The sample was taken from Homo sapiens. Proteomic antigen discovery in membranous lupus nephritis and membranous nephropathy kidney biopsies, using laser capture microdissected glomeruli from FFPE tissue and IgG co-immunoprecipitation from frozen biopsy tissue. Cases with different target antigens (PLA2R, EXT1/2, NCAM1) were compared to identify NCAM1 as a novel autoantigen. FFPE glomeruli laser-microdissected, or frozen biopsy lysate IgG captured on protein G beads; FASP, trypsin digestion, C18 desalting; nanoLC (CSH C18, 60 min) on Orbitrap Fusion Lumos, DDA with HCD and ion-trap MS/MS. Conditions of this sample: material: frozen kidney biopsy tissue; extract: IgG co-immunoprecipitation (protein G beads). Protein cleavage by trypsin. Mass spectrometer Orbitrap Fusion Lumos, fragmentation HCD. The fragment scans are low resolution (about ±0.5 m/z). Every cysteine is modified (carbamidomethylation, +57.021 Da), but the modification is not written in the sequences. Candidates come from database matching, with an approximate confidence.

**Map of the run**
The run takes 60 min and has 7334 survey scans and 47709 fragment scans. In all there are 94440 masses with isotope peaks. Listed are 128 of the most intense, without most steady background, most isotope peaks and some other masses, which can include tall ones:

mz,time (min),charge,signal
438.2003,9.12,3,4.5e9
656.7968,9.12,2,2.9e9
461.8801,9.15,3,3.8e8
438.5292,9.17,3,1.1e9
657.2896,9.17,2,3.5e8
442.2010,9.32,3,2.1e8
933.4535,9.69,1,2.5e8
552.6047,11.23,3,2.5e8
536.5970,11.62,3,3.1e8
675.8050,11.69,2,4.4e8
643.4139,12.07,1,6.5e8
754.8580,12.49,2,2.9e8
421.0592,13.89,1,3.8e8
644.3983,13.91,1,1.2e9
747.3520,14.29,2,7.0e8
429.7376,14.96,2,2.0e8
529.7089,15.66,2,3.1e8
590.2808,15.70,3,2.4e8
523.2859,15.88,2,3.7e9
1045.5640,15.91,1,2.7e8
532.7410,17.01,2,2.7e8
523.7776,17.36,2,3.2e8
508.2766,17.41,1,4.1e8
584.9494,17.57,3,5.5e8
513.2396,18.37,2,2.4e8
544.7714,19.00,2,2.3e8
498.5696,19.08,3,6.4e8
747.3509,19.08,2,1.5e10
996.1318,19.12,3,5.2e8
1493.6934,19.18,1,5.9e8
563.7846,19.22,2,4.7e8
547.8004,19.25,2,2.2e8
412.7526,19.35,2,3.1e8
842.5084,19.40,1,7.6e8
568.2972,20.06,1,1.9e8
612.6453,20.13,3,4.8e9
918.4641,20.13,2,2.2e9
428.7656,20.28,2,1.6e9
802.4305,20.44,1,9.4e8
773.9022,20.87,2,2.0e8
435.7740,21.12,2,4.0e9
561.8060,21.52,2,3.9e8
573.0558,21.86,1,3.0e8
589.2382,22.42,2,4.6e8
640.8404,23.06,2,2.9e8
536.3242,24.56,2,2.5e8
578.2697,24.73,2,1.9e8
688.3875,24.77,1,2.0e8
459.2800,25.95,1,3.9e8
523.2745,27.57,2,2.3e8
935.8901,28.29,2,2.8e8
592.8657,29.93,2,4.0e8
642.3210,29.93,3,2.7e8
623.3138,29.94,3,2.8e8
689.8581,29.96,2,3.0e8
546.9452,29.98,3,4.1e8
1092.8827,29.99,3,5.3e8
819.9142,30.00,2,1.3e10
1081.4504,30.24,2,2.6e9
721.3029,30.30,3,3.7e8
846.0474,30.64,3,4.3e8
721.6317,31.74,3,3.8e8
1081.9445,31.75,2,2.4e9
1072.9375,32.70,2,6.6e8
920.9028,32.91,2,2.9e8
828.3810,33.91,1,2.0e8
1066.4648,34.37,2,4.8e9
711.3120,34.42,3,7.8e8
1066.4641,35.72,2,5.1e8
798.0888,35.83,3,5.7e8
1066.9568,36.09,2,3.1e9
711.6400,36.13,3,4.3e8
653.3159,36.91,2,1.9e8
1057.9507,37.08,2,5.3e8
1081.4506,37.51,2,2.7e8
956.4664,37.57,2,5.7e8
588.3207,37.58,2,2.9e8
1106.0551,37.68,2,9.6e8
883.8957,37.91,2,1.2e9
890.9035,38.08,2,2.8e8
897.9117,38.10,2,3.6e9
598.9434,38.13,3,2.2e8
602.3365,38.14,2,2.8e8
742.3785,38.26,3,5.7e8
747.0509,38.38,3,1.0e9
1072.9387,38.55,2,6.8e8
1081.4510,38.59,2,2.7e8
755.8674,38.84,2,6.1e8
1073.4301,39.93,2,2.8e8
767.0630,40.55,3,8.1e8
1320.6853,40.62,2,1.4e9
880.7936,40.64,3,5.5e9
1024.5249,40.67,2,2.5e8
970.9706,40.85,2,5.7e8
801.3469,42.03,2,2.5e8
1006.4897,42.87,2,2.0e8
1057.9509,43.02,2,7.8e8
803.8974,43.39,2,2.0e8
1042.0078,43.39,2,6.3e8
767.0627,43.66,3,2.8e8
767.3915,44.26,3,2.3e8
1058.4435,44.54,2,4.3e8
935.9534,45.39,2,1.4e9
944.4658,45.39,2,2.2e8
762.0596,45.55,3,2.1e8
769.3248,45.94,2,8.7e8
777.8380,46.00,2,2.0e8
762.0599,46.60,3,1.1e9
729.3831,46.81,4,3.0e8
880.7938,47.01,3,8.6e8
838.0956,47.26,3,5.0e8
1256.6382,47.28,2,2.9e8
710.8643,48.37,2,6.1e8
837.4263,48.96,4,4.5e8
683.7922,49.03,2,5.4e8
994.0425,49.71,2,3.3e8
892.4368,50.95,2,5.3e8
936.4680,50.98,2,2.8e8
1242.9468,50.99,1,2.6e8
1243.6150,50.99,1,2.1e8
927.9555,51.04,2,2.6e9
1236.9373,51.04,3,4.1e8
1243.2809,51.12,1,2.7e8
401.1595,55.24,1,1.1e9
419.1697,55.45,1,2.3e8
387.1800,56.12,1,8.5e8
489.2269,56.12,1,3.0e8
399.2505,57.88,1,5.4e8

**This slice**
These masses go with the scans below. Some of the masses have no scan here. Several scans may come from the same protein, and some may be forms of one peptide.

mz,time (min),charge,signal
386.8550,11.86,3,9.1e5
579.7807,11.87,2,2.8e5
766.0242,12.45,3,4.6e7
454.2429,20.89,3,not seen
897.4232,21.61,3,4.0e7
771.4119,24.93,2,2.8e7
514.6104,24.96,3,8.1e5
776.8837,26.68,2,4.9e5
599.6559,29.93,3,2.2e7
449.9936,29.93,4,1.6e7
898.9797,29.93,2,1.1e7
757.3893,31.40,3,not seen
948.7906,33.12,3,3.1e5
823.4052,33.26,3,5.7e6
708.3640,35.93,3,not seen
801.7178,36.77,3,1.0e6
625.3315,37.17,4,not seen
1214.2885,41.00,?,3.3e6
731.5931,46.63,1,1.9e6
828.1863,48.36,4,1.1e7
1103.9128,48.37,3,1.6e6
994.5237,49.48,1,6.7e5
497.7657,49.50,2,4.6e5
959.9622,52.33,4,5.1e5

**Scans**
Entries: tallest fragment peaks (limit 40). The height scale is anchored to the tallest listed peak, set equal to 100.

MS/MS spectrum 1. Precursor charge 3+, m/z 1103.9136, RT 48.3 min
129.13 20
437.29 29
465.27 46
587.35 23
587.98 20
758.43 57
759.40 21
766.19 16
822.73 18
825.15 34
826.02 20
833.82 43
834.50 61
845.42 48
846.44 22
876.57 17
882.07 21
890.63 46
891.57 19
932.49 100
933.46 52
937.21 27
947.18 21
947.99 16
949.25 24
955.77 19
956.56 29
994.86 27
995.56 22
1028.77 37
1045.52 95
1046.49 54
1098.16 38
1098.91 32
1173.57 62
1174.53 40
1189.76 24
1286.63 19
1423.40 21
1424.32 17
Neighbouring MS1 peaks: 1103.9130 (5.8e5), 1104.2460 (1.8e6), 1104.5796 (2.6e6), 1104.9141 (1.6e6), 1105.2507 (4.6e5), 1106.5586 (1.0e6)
Ranked matches:
1. IITHPNFNGNTLDNDIMLIKLSSPATLNSR	very likely, 90%
Marked peaks:
932.49 → y9+
1045.52 → y10+
1173.57 → y11+
758.43 → y7+
1046.49 → y10+ isotope
933.46 → y9+ isotope
845.42 → y8+
890.63 → b16++
465.27 → b4+
833.82 → b15++
1174.53 → y11+ isotope
1098.16 → prec-H2O+++
1028.77 → y28+++
437.29 → a4+
994.86 → y18++ or y27+++
937.21 → y17++
1189.76 → b21++
949.25 → y26+++
587.35 → y11++ or y16+++
846.44 → y8+ isotope
947.18 → b17-H2O++
1423.40 → y26++
759.40 → y7+ isotope
1286.63 → y12+
955.77 → b17++
822.73 → y15++ or b22+++
766.19 → y14++

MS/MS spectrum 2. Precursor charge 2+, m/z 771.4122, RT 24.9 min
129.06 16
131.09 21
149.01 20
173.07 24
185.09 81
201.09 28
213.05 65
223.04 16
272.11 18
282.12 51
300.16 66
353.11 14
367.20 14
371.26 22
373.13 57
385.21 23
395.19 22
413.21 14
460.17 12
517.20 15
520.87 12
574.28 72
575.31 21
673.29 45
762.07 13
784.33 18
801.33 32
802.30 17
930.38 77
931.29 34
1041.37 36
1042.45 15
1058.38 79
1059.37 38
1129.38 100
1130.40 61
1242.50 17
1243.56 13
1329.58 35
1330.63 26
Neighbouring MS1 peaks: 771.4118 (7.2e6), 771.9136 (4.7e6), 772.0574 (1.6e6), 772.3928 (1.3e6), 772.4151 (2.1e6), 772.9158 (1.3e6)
Ranked matches:
1. VLSLAQEQVGGSPEK	near certain, 99%
Marked peaks:
1129.38 → y11+
185.09 → a2+
1058.38 → y10+
930.38 → y9+
574.28 → y6+
300.16 → b3+
213.05 → b2+
1130.40 → y11+ isotope
373.13 → y3+
282.12 → b3-H2O+
673.29 → y7+
1059.37 → y10+ isotope
1041.37 → y10-NH3+
1329.58 → y13+
931.29 → y9+ isotope
801.33 → y8+
1330.63 → y13+ isotope
385.21 → a4+
395.19 → b4-H2O+
575.31 → y6+ isotope
784.33 → y8-NH3+
272.11 → a3+
1242.50 → y12+
802.30 → y8+ isotope
129.06 → y1-H2O+
1042.45 → y10-NH3+ isotope
517.20 → y5+
413.21 → b4+
1243.56 → y12+ isotope
460.17 → y4+
520.87 → y10-H2O++

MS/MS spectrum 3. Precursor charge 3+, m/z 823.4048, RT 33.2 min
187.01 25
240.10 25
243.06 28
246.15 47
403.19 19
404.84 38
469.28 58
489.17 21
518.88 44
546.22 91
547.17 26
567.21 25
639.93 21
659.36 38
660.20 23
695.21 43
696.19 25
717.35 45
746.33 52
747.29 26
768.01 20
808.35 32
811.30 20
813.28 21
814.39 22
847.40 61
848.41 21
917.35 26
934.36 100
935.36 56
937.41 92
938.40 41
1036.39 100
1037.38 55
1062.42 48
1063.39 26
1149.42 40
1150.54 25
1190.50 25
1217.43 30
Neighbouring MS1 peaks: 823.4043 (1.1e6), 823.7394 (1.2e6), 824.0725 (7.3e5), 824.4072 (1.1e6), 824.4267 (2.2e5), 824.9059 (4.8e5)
Ranked matches:
1. HETAQQLEVLEQQSTSLGQDAR	near certain, 99%
Marked peaks:
1036.39 → b9+
934.36 → y9+
937.41 → b8+
546.22 → y5+
847.40 → y8+
469.28 → b8++
935.36 → y9+ isotope
1037.38 → b9+ isotope
746.33 → y7+
1062.42 → y10+
246.15 → y2+
717.35 → y13++
518.88 → b9++
695.21 → b6+
938.40 → b8+ isotope
1149.42 → b10+
659.36 → y6+
404.84 → b7++
808.35 → b7+
547.17 → y5+ isotope
1063.39 → y10+ isotope
917.35 → y9-NH3+
747.29 → y7+ isotope
567.21 → b5+
1150.54 → b10+ isotope
1190.50 → y11+
696.19 → b6+ isotope
489.17 → y4+
848.41 → y8+ isotope
639.93 → b11++
768.01 → b13++
811.30 → b14++

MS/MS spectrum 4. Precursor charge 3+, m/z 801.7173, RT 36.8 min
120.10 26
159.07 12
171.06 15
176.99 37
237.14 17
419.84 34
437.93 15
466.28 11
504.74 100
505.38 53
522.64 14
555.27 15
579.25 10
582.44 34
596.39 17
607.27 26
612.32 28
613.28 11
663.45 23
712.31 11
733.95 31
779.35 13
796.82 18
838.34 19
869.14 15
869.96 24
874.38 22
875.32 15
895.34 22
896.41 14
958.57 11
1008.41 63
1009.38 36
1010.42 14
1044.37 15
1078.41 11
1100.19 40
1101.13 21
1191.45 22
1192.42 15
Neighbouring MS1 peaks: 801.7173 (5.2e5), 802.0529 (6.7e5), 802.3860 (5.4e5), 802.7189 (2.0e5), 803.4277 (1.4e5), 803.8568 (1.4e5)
Ranked matches:
1. GFP[Oxidation]GLEGHPGLP[Oxidation]GFP[Oxidation]GPEGPP[Oxidation]GP[Oxidation]R	long shot, 15%
2. GFP[Oxidation]GLEGHPGLP[Oxidation]GFP[Oxidation]GPEGP[Oxidation]P[Oxidation]GPR	long shot, 15%
3. something unlisted	likely, 70%
Marked peaks (first sequence):
504.74 → y10++
1008.41 → y10+
1100.19 → y22++
176.99 → a2+
1009.38 → y10+ isotope
419.84 → y8++
733.95 → y22+++
612.32 → y6+
607.27 → y12++
120.10 → imm F
663.45 → y13++
895.34 → y9+
1191.45 → b12+
838.34 → y8+
796.82 → y16++
596.39 → b12++ or y18+++
1192.42 → b12+ isotope
555.27 → y5+
958.57 → y19++
613.28 → y6+ isotope
1078.41 → b11+

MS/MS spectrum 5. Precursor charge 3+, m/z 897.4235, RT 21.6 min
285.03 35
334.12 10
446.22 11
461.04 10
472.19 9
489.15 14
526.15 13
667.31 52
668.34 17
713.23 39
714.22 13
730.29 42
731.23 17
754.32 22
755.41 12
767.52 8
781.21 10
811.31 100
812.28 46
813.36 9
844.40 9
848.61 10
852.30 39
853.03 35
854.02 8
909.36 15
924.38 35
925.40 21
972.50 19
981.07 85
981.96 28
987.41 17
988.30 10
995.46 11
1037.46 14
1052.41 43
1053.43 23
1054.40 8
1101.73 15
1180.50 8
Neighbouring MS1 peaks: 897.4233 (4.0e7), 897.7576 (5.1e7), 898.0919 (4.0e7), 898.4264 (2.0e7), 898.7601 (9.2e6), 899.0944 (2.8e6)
Ranked matches:
1. GFP[Oxidation]GNP[Oxidation]GAP[Oxidation]GSP[Oxidation]GPAGQQGAIGSP[Oxidation]GPAGPR	long shot, 35%
2. something unlisted	likely, 65%
Marked peaks:
811.31 → y9+
981.07 → y22++
667.31 → y7+
812.28 → y9+ isotope
1052.41 → y12+
730.29 → b8+
713.23 → b8-NH3+
852.30 → y19++
924.38 → y10+ or y21++
1053.43 → y12+ isotope
754.32 → y8+
731.23 → b8+ isotope
668.34 → y7+ isotope
987.41 → b11+
1101.73 → y25++
489.15 → b5+
714.22 → b8-NH3+ isotope
755.41 → y8+ isotope
995.46 → y11+
334.12 → y7++
988.30 → b11+ isotope
848.61 → b19++
472.19 → b5-NH3+
767.52 → y17++
1180.50 → y13+

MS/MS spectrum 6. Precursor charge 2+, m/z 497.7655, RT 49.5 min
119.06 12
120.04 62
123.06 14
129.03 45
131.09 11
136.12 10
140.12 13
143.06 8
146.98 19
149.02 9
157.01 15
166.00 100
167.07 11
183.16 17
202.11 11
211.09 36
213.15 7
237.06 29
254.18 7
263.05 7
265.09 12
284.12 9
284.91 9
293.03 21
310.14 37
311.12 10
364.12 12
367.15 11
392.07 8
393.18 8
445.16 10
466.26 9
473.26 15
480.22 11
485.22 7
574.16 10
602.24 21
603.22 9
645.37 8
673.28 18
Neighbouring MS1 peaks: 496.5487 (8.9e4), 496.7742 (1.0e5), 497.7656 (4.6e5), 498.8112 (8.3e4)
Ranked matches:
1. GVPLVYEAF	near certain, 99%
Marked peaks:
166.00 → y1+
120.04 → imm F
129.03 → a2+
237.06 → y2+
157.01 → b2+
367.15 → b4+
136.12 → imm Y
466.26 → b5+
254.18 → b3+

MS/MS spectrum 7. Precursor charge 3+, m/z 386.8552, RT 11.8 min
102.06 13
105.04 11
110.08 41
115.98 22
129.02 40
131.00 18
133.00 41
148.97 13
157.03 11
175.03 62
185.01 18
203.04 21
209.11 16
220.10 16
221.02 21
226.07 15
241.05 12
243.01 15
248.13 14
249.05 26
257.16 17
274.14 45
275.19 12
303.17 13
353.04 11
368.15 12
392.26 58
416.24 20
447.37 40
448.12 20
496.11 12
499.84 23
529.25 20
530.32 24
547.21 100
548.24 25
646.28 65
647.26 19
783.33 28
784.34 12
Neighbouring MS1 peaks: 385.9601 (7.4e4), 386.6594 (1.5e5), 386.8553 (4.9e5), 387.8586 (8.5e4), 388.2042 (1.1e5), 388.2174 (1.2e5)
Ranked matches:
1. CSQHVCLVR	near certain, 99%
Marked peaks:
547.21 → y4+
646.28 → y5+
175.03 → y1+
392.26 → y6++
274.14 → y2+
110.08 → imm H
133.00 → a1+
783.33 → y6+
548.24 → y4+ isotope
499.84 → y8++
647.26 → y5+ isotope
257.16 → b4++
220.10 → a2+
248.13 → b4-H2O++ or b2+
784.34 → y6+ isotope
496.11 → b4-NH3+
157.03 → y1-H2O+

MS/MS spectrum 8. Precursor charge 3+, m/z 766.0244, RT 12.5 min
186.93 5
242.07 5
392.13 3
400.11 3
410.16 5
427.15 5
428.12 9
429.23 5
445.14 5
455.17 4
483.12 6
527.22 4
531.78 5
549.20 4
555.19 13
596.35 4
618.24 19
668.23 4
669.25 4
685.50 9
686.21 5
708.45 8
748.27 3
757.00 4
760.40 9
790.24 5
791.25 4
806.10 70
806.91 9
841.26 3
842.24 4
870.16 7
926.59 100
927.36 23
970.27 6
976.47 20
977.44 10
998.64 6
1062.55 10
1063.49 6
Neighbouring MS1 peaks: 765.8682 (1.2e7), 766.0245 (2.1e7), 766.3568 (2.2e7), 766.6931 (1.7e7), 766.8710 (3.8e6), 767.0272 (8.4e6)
Ranked matches:
1. GENGSP[Oxidation]GAP[Oxidation]GAP[Oxidation]GHP[Oxidation]GPP[Oxidation]GPVGPAGK	long shot, 25%
2. something unlisted	likely, 75%
Marked peaks:
926.59 → y21++
806.10 → y18++
618.24 → b14++ or y21+++
1062.55 → y12+
428.12 → b5-NH3+
685.50 → y15++
760.40 → prec-H2O+++
870.16 → y20++
1063.49 → y12+ isotope
998.64 → y23++
686.21 → b8+
445.14 → b5+
427.15 → b5-H2O+
531.78 → y12++
549.20 → b13++
668.23 → b8-H2O+

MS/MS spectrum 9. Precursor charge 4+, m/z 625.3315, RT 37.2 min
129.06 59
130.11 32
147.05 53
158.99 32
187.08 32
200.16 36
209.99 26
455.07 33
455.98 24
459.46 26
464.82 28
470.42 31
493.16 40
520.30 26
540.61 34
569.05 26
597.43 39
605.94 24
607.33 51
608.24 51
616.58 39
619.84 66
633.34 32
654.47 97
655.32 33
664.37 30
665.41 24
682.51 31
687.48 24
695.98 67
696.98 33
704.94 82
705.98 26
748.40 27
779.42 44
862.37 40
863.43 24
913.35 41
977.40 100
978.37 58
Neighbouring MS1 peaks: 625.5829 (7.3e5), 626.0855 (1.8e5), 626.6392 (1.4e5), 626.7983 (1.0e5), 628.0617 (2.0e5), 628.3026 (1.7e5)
Ranked matches:
1. AKIITHPNFNGNTLDNDIM[Oxidation]LIK	near certain, 99%
Marked peaks:
977.40 → y8+
654.47 → b12++
704.94 → b13++
129.06 → y1-H2O+
978.37 → y8+ isotope
147.05 → y1+
862.37 → y7+
597.43 → b11++
200.16 → b2+
187.08 → y3++
633.34 → y5+
470.42 → b13+++
664.37 → b6+
748.40 → y6+
520.30 → y4+
569.05 → b10++
863.43 → y7+ isotope

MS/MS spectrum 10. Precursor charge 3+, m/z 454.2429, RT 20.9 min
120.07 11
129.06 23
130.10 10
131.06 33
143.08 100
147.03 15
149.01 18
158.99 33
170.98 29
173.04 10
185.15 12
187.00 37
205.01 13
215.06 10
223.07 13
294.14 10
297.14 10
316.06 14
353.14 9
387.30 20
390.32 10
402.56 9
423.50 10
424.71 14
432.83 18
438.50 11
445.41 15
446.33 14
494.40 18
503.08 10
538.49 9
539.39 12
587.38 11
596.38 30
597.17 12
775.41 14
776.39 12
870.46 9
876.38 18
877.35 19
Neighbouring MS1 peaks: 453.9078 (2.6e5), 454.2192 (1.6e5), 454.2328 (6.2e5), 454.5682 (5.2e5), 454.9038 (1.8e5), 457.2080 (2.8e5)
Ranked matches:
1. KMIEDLQNELK	likely, 70%
2. TAPEDFLGKGPTK	long shot, 15%
3. something unlisted	long shot, 15%
Marked peaks (first sequence):
187.00 → b3++
131.06 → b2++ or y2++
129.06 → y1-H2O+
147.03 → y1+
316.06 → y5++
503.08 → y4+

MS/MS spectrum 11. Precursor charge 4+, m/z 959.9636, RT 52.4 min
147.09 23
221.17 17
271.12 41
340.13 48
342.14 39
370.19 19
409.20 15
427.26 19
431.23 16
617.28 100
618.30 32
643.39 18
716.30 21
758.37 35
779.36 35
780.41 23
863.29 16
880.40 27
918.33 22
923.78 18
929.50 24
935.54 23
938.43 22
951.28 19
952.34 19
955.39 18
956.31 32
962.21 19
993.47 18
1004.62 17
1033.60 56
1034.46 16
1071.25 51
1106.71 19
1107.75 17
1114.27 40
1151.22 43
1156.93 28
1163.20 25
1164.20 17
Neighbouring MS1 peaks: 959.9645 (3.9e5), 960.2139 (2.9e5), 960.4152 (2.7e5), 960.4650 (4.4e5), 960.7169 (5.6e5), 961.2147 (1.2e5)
Ranked matches:
1. VGNVQELSELSEQVLETLHDAM[Oxidation]HETLCPGVTDAAK	long shot, 35%
2. something unlisted	likely, 65%
Marked peaks:
1071.25 → y29+++
271.12 → b3+
1114.27 → y30+++
342.14 → a4+
758.37 → y8+
956.31 → b9+
1163.20 → y21++
147.09 → y1+
918.33 → y9+
938.43 → b9-H2O+
1106.71 → y20++
370.19 → b4+
643.39 → y7-H2O+ or b12++
923.78 → y25+++

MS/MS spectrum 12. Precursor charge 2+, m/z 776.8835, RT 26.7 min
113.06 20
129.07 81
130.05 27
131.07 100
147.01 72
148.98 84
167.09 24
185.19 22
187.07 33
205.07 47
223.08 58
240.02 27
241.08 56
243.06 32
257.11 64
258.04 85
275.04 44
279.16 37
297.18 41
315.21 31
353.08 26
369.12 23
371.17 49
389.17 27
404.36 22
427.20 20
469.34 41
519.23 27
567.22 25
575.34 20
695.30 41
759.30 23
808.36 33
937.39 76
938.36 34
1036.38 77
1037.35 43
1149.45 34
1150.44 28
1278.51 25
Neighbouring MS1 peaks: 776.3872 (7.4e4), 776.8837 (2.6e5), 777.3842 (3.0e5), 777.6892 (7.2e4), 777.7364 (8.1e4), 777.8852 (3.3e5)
Relative to scan 3, the neutral mass is about 915.44 Da lighter. The peaks in common include that scan's b5+, b6+, b7+, b8+, b8++, b9+, b9++ and b10+. Moved by the same mass: scan 3's y10+ to 147.01 (y1+ here), y11+ to 275.04 (y2+ here).
Ranked matches:
1. HETAQQLEVLEQQ	near certain, 99%
Marked peaks:
258.04 → y2-NH3+
129.07 → y1-H2O+
1036.38 → b9+
937.39 → b8+
147.01 → y1+
257.11 → y2-H2O+
275.04 → y2+
1037.35 → b9+ isotope
469.34 → b8++
695.30 → b6+
1149.45 → b10+
938.36 → b8+ isotope
808.36 → b7+
1150.44 → b10+ isotope
519.23 → b9++
567.22 → b5+
1278.51 → b11+
575.34 → b10++

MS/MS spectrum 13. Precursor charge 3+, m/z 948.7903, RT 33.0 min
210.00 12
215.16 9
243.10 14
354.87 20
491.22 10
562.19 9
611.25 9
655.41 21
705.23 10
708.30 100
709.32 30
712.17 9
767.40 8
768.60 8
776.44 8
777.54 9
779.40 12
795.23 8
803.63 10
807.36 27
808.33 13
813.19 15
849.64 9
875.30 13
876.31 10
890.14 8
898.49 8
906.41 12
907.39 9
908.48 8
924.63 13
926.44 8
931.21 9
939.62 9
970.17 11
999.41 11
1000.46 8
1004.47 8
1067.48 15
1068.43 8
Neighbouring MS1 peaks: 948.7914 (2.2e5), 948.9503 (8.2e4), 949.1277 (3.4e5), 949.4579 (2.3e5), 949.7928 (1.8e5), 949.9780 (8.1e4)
Ranked matches:
1. IEPSSSHVAEGQTLDLNCVVPGQAHAQ	very likely, 90%
Marked peaks:
708.30 → y7+
709.32 → y7+ isotope
807.36 → y8+
354.87 → y7++
243.10 → b2+
808.33 → y8+ isotope
906.41 → y9+
970.17 → b18++
705.23 → y13++
611.25 → y6+
215.16 → a2+
776.44 → b15++
890.14 → b17++
767.40 → b15-H2O++
1004.47 → y19++

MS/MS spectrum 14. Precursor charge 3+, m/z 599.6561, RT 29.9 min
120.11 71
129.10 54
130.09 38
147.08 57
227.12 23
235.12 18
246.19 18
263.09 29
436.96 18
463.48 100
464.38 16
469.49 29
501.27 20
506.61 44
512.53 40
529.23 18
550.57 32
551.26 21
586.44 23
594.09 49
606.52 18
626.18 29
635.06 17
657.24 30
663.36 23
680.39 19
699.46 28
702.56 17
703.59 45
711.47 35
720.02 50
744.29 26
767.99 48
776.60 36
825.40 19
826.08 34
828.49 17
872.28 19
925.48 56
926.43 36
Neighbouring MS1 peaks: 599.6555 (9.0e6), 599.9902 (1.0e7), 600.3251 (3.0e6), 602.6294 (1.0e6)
Ranked matches:
1. FDEHQSKPEILNLVK	near certain, 99%
Marked peaks:
463.48 → y8++
120.11 → imm F
147.08 → y1+
925.48 → y8+
129.10 → y1-H2O+
720.02 → b12++
767.99 → y13++
703.59 → y12++
512.53 → y13+++
776.60 → b13++
926.43 → y8+ isotope
826.08 → b14++
550.57 → y14+++
657.24 → b5+
263.09 → b2+
469.49 → y12+++
699.46 → y6+
744.29 → b6+
586.44 → y5+
872.28 → b7+
825.40 → y14++
529.23 → b4+
606.52 → b10++
235.12 → a2+
246.19 → y2+
436.96 → b7++
828.49 → y7+
635.06 → y11++

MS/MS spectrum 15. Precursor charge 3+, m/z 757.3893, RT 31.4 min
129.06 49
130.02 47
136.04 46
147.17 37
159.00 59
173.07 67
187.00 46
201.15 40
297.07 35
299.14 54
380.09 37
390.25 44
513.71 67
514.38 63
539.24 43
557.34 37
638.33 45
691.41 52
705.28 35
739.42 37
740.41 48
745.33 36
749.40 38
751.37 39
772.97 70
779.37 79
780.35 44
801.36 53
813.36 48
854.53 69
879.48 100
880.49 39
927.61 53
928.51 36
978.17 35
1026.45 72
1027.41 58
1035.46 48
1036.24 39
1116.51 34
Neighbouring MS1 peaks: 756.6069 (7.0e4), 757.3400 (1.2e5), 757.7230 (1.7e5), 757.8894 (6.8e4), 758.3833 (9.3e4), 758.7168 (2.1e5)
Ranked matches:
1. SLDTLDRDQLSPQYVHNLR	near certain, 99%
Marked peaks:
1026.45 → y8+
513.71 → y8++ or b9-H2O++
173.07 → a2+
1027.41 → y8+ isotope
927.61 → y15++
801.36 → y6+ or b7+
813.36 → y13++
1035.46 → y17++
136.04 → imm Y
638.33 → y5+
539.24 → y4+
201.15 → b2+
751.37 → prec-H2O+++
557.34 → y9++
978.17 → y16++

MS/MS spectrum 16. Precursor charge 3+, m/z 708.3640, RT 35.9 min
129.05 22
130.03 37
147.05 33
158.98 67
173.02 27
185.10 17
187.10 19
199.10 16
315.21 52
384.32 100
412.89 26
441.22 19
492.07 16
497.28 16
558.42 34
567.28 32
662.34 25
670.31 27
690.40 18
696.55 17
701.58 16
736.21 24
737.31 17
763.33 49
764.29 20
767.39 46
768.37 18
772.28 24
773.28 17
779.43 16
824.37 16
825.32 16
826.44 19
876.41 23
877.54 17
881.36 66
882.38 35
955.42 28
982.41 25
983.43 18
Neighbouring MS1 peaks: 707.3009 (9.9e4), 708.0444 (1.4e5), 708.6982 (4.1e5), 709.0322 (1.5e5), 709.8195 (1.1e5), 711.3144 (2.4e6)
Ranked matches:
1. ATGSPTPTLEWTGGPGGQLPAK	very likely, 90%
Marked peaks:
384.32 → y8++
158.98 → imm W
881.36 → y10+
315.21 → y3+
767.39 → y8+
130.03 → y1-NH3+
882.38 → y10+ isotope
147.05 → y1+
955.42 → b10+
173.02 → b2+
670.31 → y7+
412.89 → y9++
982.41 → y11+
129.05 → y1-H2O+
826.44 → b9+
441.22 → y10++
768.37 → y8+ isotope
983.43 → y11+ isotope
492.07 → y11++
824.37 → y9+

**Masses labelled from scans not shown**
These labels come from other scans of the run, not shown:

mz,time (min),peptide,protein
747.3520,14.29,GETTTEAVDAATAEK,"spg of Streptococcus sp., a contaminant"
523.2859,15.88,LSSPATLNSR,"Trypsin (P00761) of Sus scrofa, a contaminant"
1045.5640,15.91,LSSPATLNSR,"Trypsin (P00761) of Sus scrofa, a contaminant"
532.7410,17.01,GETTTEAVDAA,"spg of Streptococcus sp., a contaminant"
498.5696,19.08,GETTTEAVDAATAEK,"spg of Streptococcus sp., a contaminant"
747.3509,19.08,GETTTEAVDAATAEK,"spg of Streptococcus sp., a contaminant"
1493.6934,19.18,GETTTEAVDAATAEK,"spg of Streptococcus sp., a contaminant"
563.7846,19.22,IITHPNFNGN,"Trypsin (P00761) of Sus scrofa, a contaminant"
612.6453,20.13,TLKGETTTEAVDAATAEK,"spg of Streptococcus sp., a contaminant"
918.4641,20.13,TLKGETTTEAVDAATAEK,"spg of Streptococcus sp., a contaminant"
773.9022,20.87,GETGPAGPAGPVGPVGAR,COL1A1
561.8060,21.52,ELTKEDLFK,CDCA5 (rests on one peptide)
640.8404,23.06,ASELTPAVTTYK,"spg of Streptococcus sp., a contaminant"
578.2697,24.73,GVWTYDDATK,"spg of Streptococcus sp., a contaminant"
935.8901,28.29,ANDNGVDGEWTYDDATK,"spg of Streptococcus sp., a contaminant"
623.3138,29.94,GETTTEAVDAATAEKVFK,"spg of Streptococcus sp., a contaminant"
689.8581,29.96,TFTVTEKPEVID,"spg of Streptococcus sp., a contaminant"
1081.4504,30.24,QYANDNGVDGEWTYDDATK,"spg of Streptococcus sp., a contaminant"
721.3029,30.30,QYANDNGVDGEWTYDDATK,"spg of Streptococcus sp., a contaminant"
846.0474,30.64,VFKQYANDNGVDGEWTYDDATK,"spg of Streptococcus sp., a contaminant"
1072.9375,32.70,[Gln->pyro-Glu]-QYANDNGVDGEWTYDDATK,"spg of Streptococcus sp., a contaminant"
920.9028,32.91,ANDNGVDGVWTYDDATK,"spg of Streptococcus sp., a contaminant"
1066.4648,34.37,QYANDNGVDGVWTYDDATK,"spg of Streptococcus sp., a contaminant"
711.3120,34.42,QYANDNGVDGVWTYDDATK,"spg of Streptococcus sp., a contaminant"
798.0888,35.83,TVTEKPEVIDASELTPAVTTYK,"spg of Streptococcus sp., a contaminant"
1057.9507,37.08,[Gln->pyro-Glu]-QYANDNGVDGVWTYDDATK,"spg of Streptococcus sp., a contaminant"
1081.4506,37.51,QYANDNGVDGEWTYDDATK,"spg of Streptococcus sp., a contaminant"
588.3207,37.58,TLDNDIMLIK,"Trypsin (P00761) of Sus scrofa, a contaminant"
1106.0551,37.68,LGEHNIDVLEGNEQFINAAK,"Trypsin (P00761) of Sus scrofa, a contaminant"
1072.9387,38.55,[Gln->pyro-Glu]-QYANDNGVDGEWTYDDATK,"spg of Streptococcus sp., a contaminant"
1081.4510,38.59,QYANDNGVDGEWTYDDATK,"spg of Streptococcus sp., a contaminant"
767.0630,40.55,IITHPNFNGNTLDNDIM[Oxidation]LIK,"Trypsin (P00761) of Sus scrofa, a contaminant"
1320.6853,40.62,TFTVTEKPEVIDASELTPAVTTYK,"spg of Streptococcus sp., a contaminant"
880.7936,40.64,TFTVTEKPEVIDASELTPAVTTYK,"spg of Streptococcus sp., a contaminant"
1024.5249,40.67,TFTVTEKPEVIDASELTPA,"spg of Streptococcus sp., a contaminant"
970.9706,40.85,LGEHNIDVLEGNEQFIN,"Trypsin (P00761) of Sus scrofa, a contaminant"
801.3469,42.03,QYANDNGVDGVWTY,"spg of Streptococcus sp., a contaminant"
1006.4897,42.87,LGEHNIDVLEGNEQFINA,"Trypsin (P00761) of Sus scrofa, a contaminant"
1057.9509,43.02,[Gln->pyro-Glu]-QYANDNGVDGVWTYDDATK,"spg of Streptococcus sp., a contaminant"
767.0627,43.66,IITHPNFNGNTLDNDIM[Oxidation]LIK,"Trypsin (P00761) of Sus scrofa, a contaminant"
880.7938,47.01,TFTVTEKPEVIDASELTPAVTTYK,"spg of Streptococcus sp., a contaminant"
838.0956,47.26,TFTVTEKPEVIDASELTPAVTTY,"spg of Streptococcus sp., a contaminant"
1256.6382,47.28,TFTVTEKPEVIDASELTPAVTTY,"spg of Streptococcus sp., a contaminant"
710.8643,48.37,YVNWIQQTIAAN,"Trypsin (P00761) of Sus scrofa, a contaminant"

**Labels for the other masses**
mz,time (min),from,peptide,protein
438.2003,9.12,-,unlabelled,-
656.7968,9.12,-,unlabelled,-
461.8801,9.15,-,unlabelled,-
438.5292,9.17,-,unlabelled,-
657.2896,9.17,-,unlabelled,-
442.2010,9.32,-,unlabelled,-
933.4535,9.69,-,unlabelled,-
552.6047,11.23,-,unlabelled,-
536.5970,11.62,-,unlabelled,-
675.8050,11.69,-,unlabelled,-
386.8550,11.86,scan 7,CSQHVCLVR,TINAG
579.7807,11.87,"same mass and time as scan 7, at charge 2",CSQHVCLVR,TINAG
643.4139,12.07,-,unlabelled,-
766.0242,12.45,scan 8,GENGSP[Oxidation]GAP[Oxidation]GAP[Oxidation]GHP[Oxidation]GPP[Oxidation]GPVGPAGK (only a guess),"COL3A1, if the peptide is right"
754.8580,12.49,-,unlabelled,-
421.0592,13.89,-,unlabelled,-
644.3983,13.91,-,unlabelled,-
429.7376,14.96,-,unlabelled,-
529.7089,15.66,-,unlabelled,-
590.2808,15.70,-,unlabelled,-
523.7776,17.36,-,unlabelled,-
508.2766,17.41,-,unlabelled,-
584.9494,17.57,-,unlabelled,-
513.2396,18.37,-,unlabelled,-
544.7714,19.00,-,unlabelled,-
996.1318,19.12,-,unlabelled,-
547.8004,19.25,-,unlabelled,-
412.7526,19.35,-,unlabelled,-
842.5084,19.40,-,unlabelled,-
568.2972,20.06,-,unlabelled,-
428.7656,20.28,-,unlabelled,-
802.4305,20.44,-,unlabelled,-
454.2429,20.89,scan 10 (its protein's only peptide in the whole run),KMIEDLQNELK (uncertain),"SMC5, if the peptide is right (rests on one peptide)"
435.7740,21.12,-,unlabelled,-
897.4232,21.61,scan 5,GFP[Oxidation]GNP[Oxidation]GAP[Oxidation]GSP[Oxidation]GPAGQQGAIGSP[Oxidation]GPAGPR (only a guess),"COL3A1, if the peptide is right"
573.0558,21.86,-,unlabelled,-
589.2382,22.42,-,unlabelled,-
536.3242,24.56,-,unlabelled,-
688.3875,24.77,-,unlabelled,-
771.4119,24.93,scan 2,VLSLAQEQVGGSPEK,C4B (or a close relative)
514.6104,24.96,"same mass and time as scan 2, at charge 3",VLSLAQEQVGGSPEK,C4B (or a close relative)
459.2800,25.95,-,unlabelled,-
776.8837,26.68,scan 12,HETAQQLEVLEQQ,LAMA5
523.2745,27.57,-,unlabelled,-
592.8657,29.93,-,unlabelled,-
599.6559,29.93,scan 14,FDEHQSKPEILNLVK,COL6A3
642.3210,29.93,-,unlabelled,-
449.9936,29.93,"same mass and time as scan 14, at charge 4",FDEHQSKPEILNLVK,COL6A3
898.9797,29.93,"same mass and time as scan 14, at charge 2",FDEHQSKPEILNLVK,COL6A3
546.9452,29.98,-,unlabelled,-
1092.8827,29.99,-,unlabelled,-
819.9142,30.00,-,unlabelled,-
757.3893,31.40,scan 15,SLDTLDRDQLSPQYVHNLR,EXT1
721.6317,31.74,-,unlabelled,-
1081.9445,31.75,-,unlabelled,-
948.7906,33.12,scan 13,IEPSSSHVAEGQTLDLNCVVPGQAHAQ,HSPG2
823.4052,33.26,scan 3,HETAQQLEVLEQQSTSLGQDAR,LAMA5
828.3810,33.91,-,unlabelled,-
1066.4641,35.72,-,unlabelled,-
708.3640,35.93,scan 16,ATGSPTPTLEWTGGPGGQLPAK,HSPG2
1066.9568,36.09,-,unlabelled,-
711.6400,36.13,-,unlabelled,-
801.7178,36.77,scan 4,GFP[Oxidation]GLEGHPGLP[Oxidation]GFP[Oxidation]GPEGPP[Oxidation]GP[Oxidation]R (only a guess),"COL4A5, if the peptide is right"
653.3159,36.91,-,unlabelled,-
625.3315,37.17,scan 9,AKIITHPNFNGNTLDNDIM[Oxidation]LIK,"Trypsin (P00761) of Sus scrofa, a contaminant"
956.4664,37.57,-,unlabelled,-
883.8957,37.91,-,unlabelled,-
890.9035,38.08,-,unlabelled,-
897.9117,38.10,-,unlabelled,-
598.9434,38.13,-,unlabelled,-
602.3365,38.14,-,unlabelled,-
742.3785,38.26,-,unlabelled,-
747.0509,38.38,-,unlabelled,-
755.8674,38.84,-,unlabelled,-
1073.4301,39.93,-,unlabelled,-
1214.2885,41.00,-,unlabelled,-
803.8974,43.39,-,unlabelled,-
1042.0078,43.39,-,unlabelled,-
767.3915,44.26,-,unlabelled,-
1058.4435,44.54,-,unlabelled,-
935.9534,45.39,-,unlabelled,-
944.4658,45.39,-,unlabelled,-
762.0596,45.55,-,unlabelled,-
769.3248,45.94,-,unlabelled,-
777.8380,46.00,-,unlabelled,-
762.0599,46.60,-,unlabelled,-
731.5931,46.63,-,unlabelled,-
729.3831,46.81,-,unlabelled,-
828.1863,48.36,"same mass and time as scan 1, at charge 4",IITHPNFNGNTLDNDIMLIKLSSPATLNSR,"Trypsin (P00761) of Sus scrofa, a contaminant"
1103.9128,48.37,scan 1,IITHPNFNGNTLDNDIMLIKLSSPATLNSR,"Trypsin (P00761) of Sus scrofa, a contaminant"
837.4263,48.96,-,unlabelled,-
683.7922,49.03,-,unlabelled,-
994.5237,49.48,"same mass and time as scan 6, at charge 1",GVPLVYEAF,PCK2
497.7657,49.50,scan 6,GVPLVYEAF,PCK2
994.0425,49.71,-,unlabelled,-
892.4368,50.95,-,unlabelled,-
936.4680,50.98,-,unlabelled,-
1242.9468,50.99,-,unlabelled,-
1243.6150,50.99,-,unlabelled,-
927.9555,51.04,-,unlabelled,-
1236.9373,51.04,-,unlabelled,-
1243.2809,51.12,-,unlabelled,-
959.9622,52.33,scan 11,VGNVQELSELSEQVLETLHDAM[Oxidation]HETLCPGVTDAAK (only a guess),"COL6A3, if the peptide is right"
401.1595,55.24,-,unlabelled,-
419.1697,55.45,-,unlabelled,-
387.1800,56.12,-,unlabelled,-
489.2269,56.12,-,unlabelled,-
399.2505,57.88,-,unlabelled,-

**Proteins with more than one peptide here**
- Scans 1 and 9: 2 peptides of Trypsin (P00761, Sus scrofa), a common contaminant. These scans cover residues 76-107 of its 231 residues.
- Scans 3 and 12: 2 peptides of Laminin subunit alpha-5 (LAMA5, O15230). These scans cover residues 2227-2248 of its 3695 residues.
- Scans 13 and 16: 2 peptides of Basement membrane-specific heparan sulfate proteoglycan core protein (HSPG2, P98160). These scans cover residues 1889-1910 and 2156-2182 of its 4391 residues.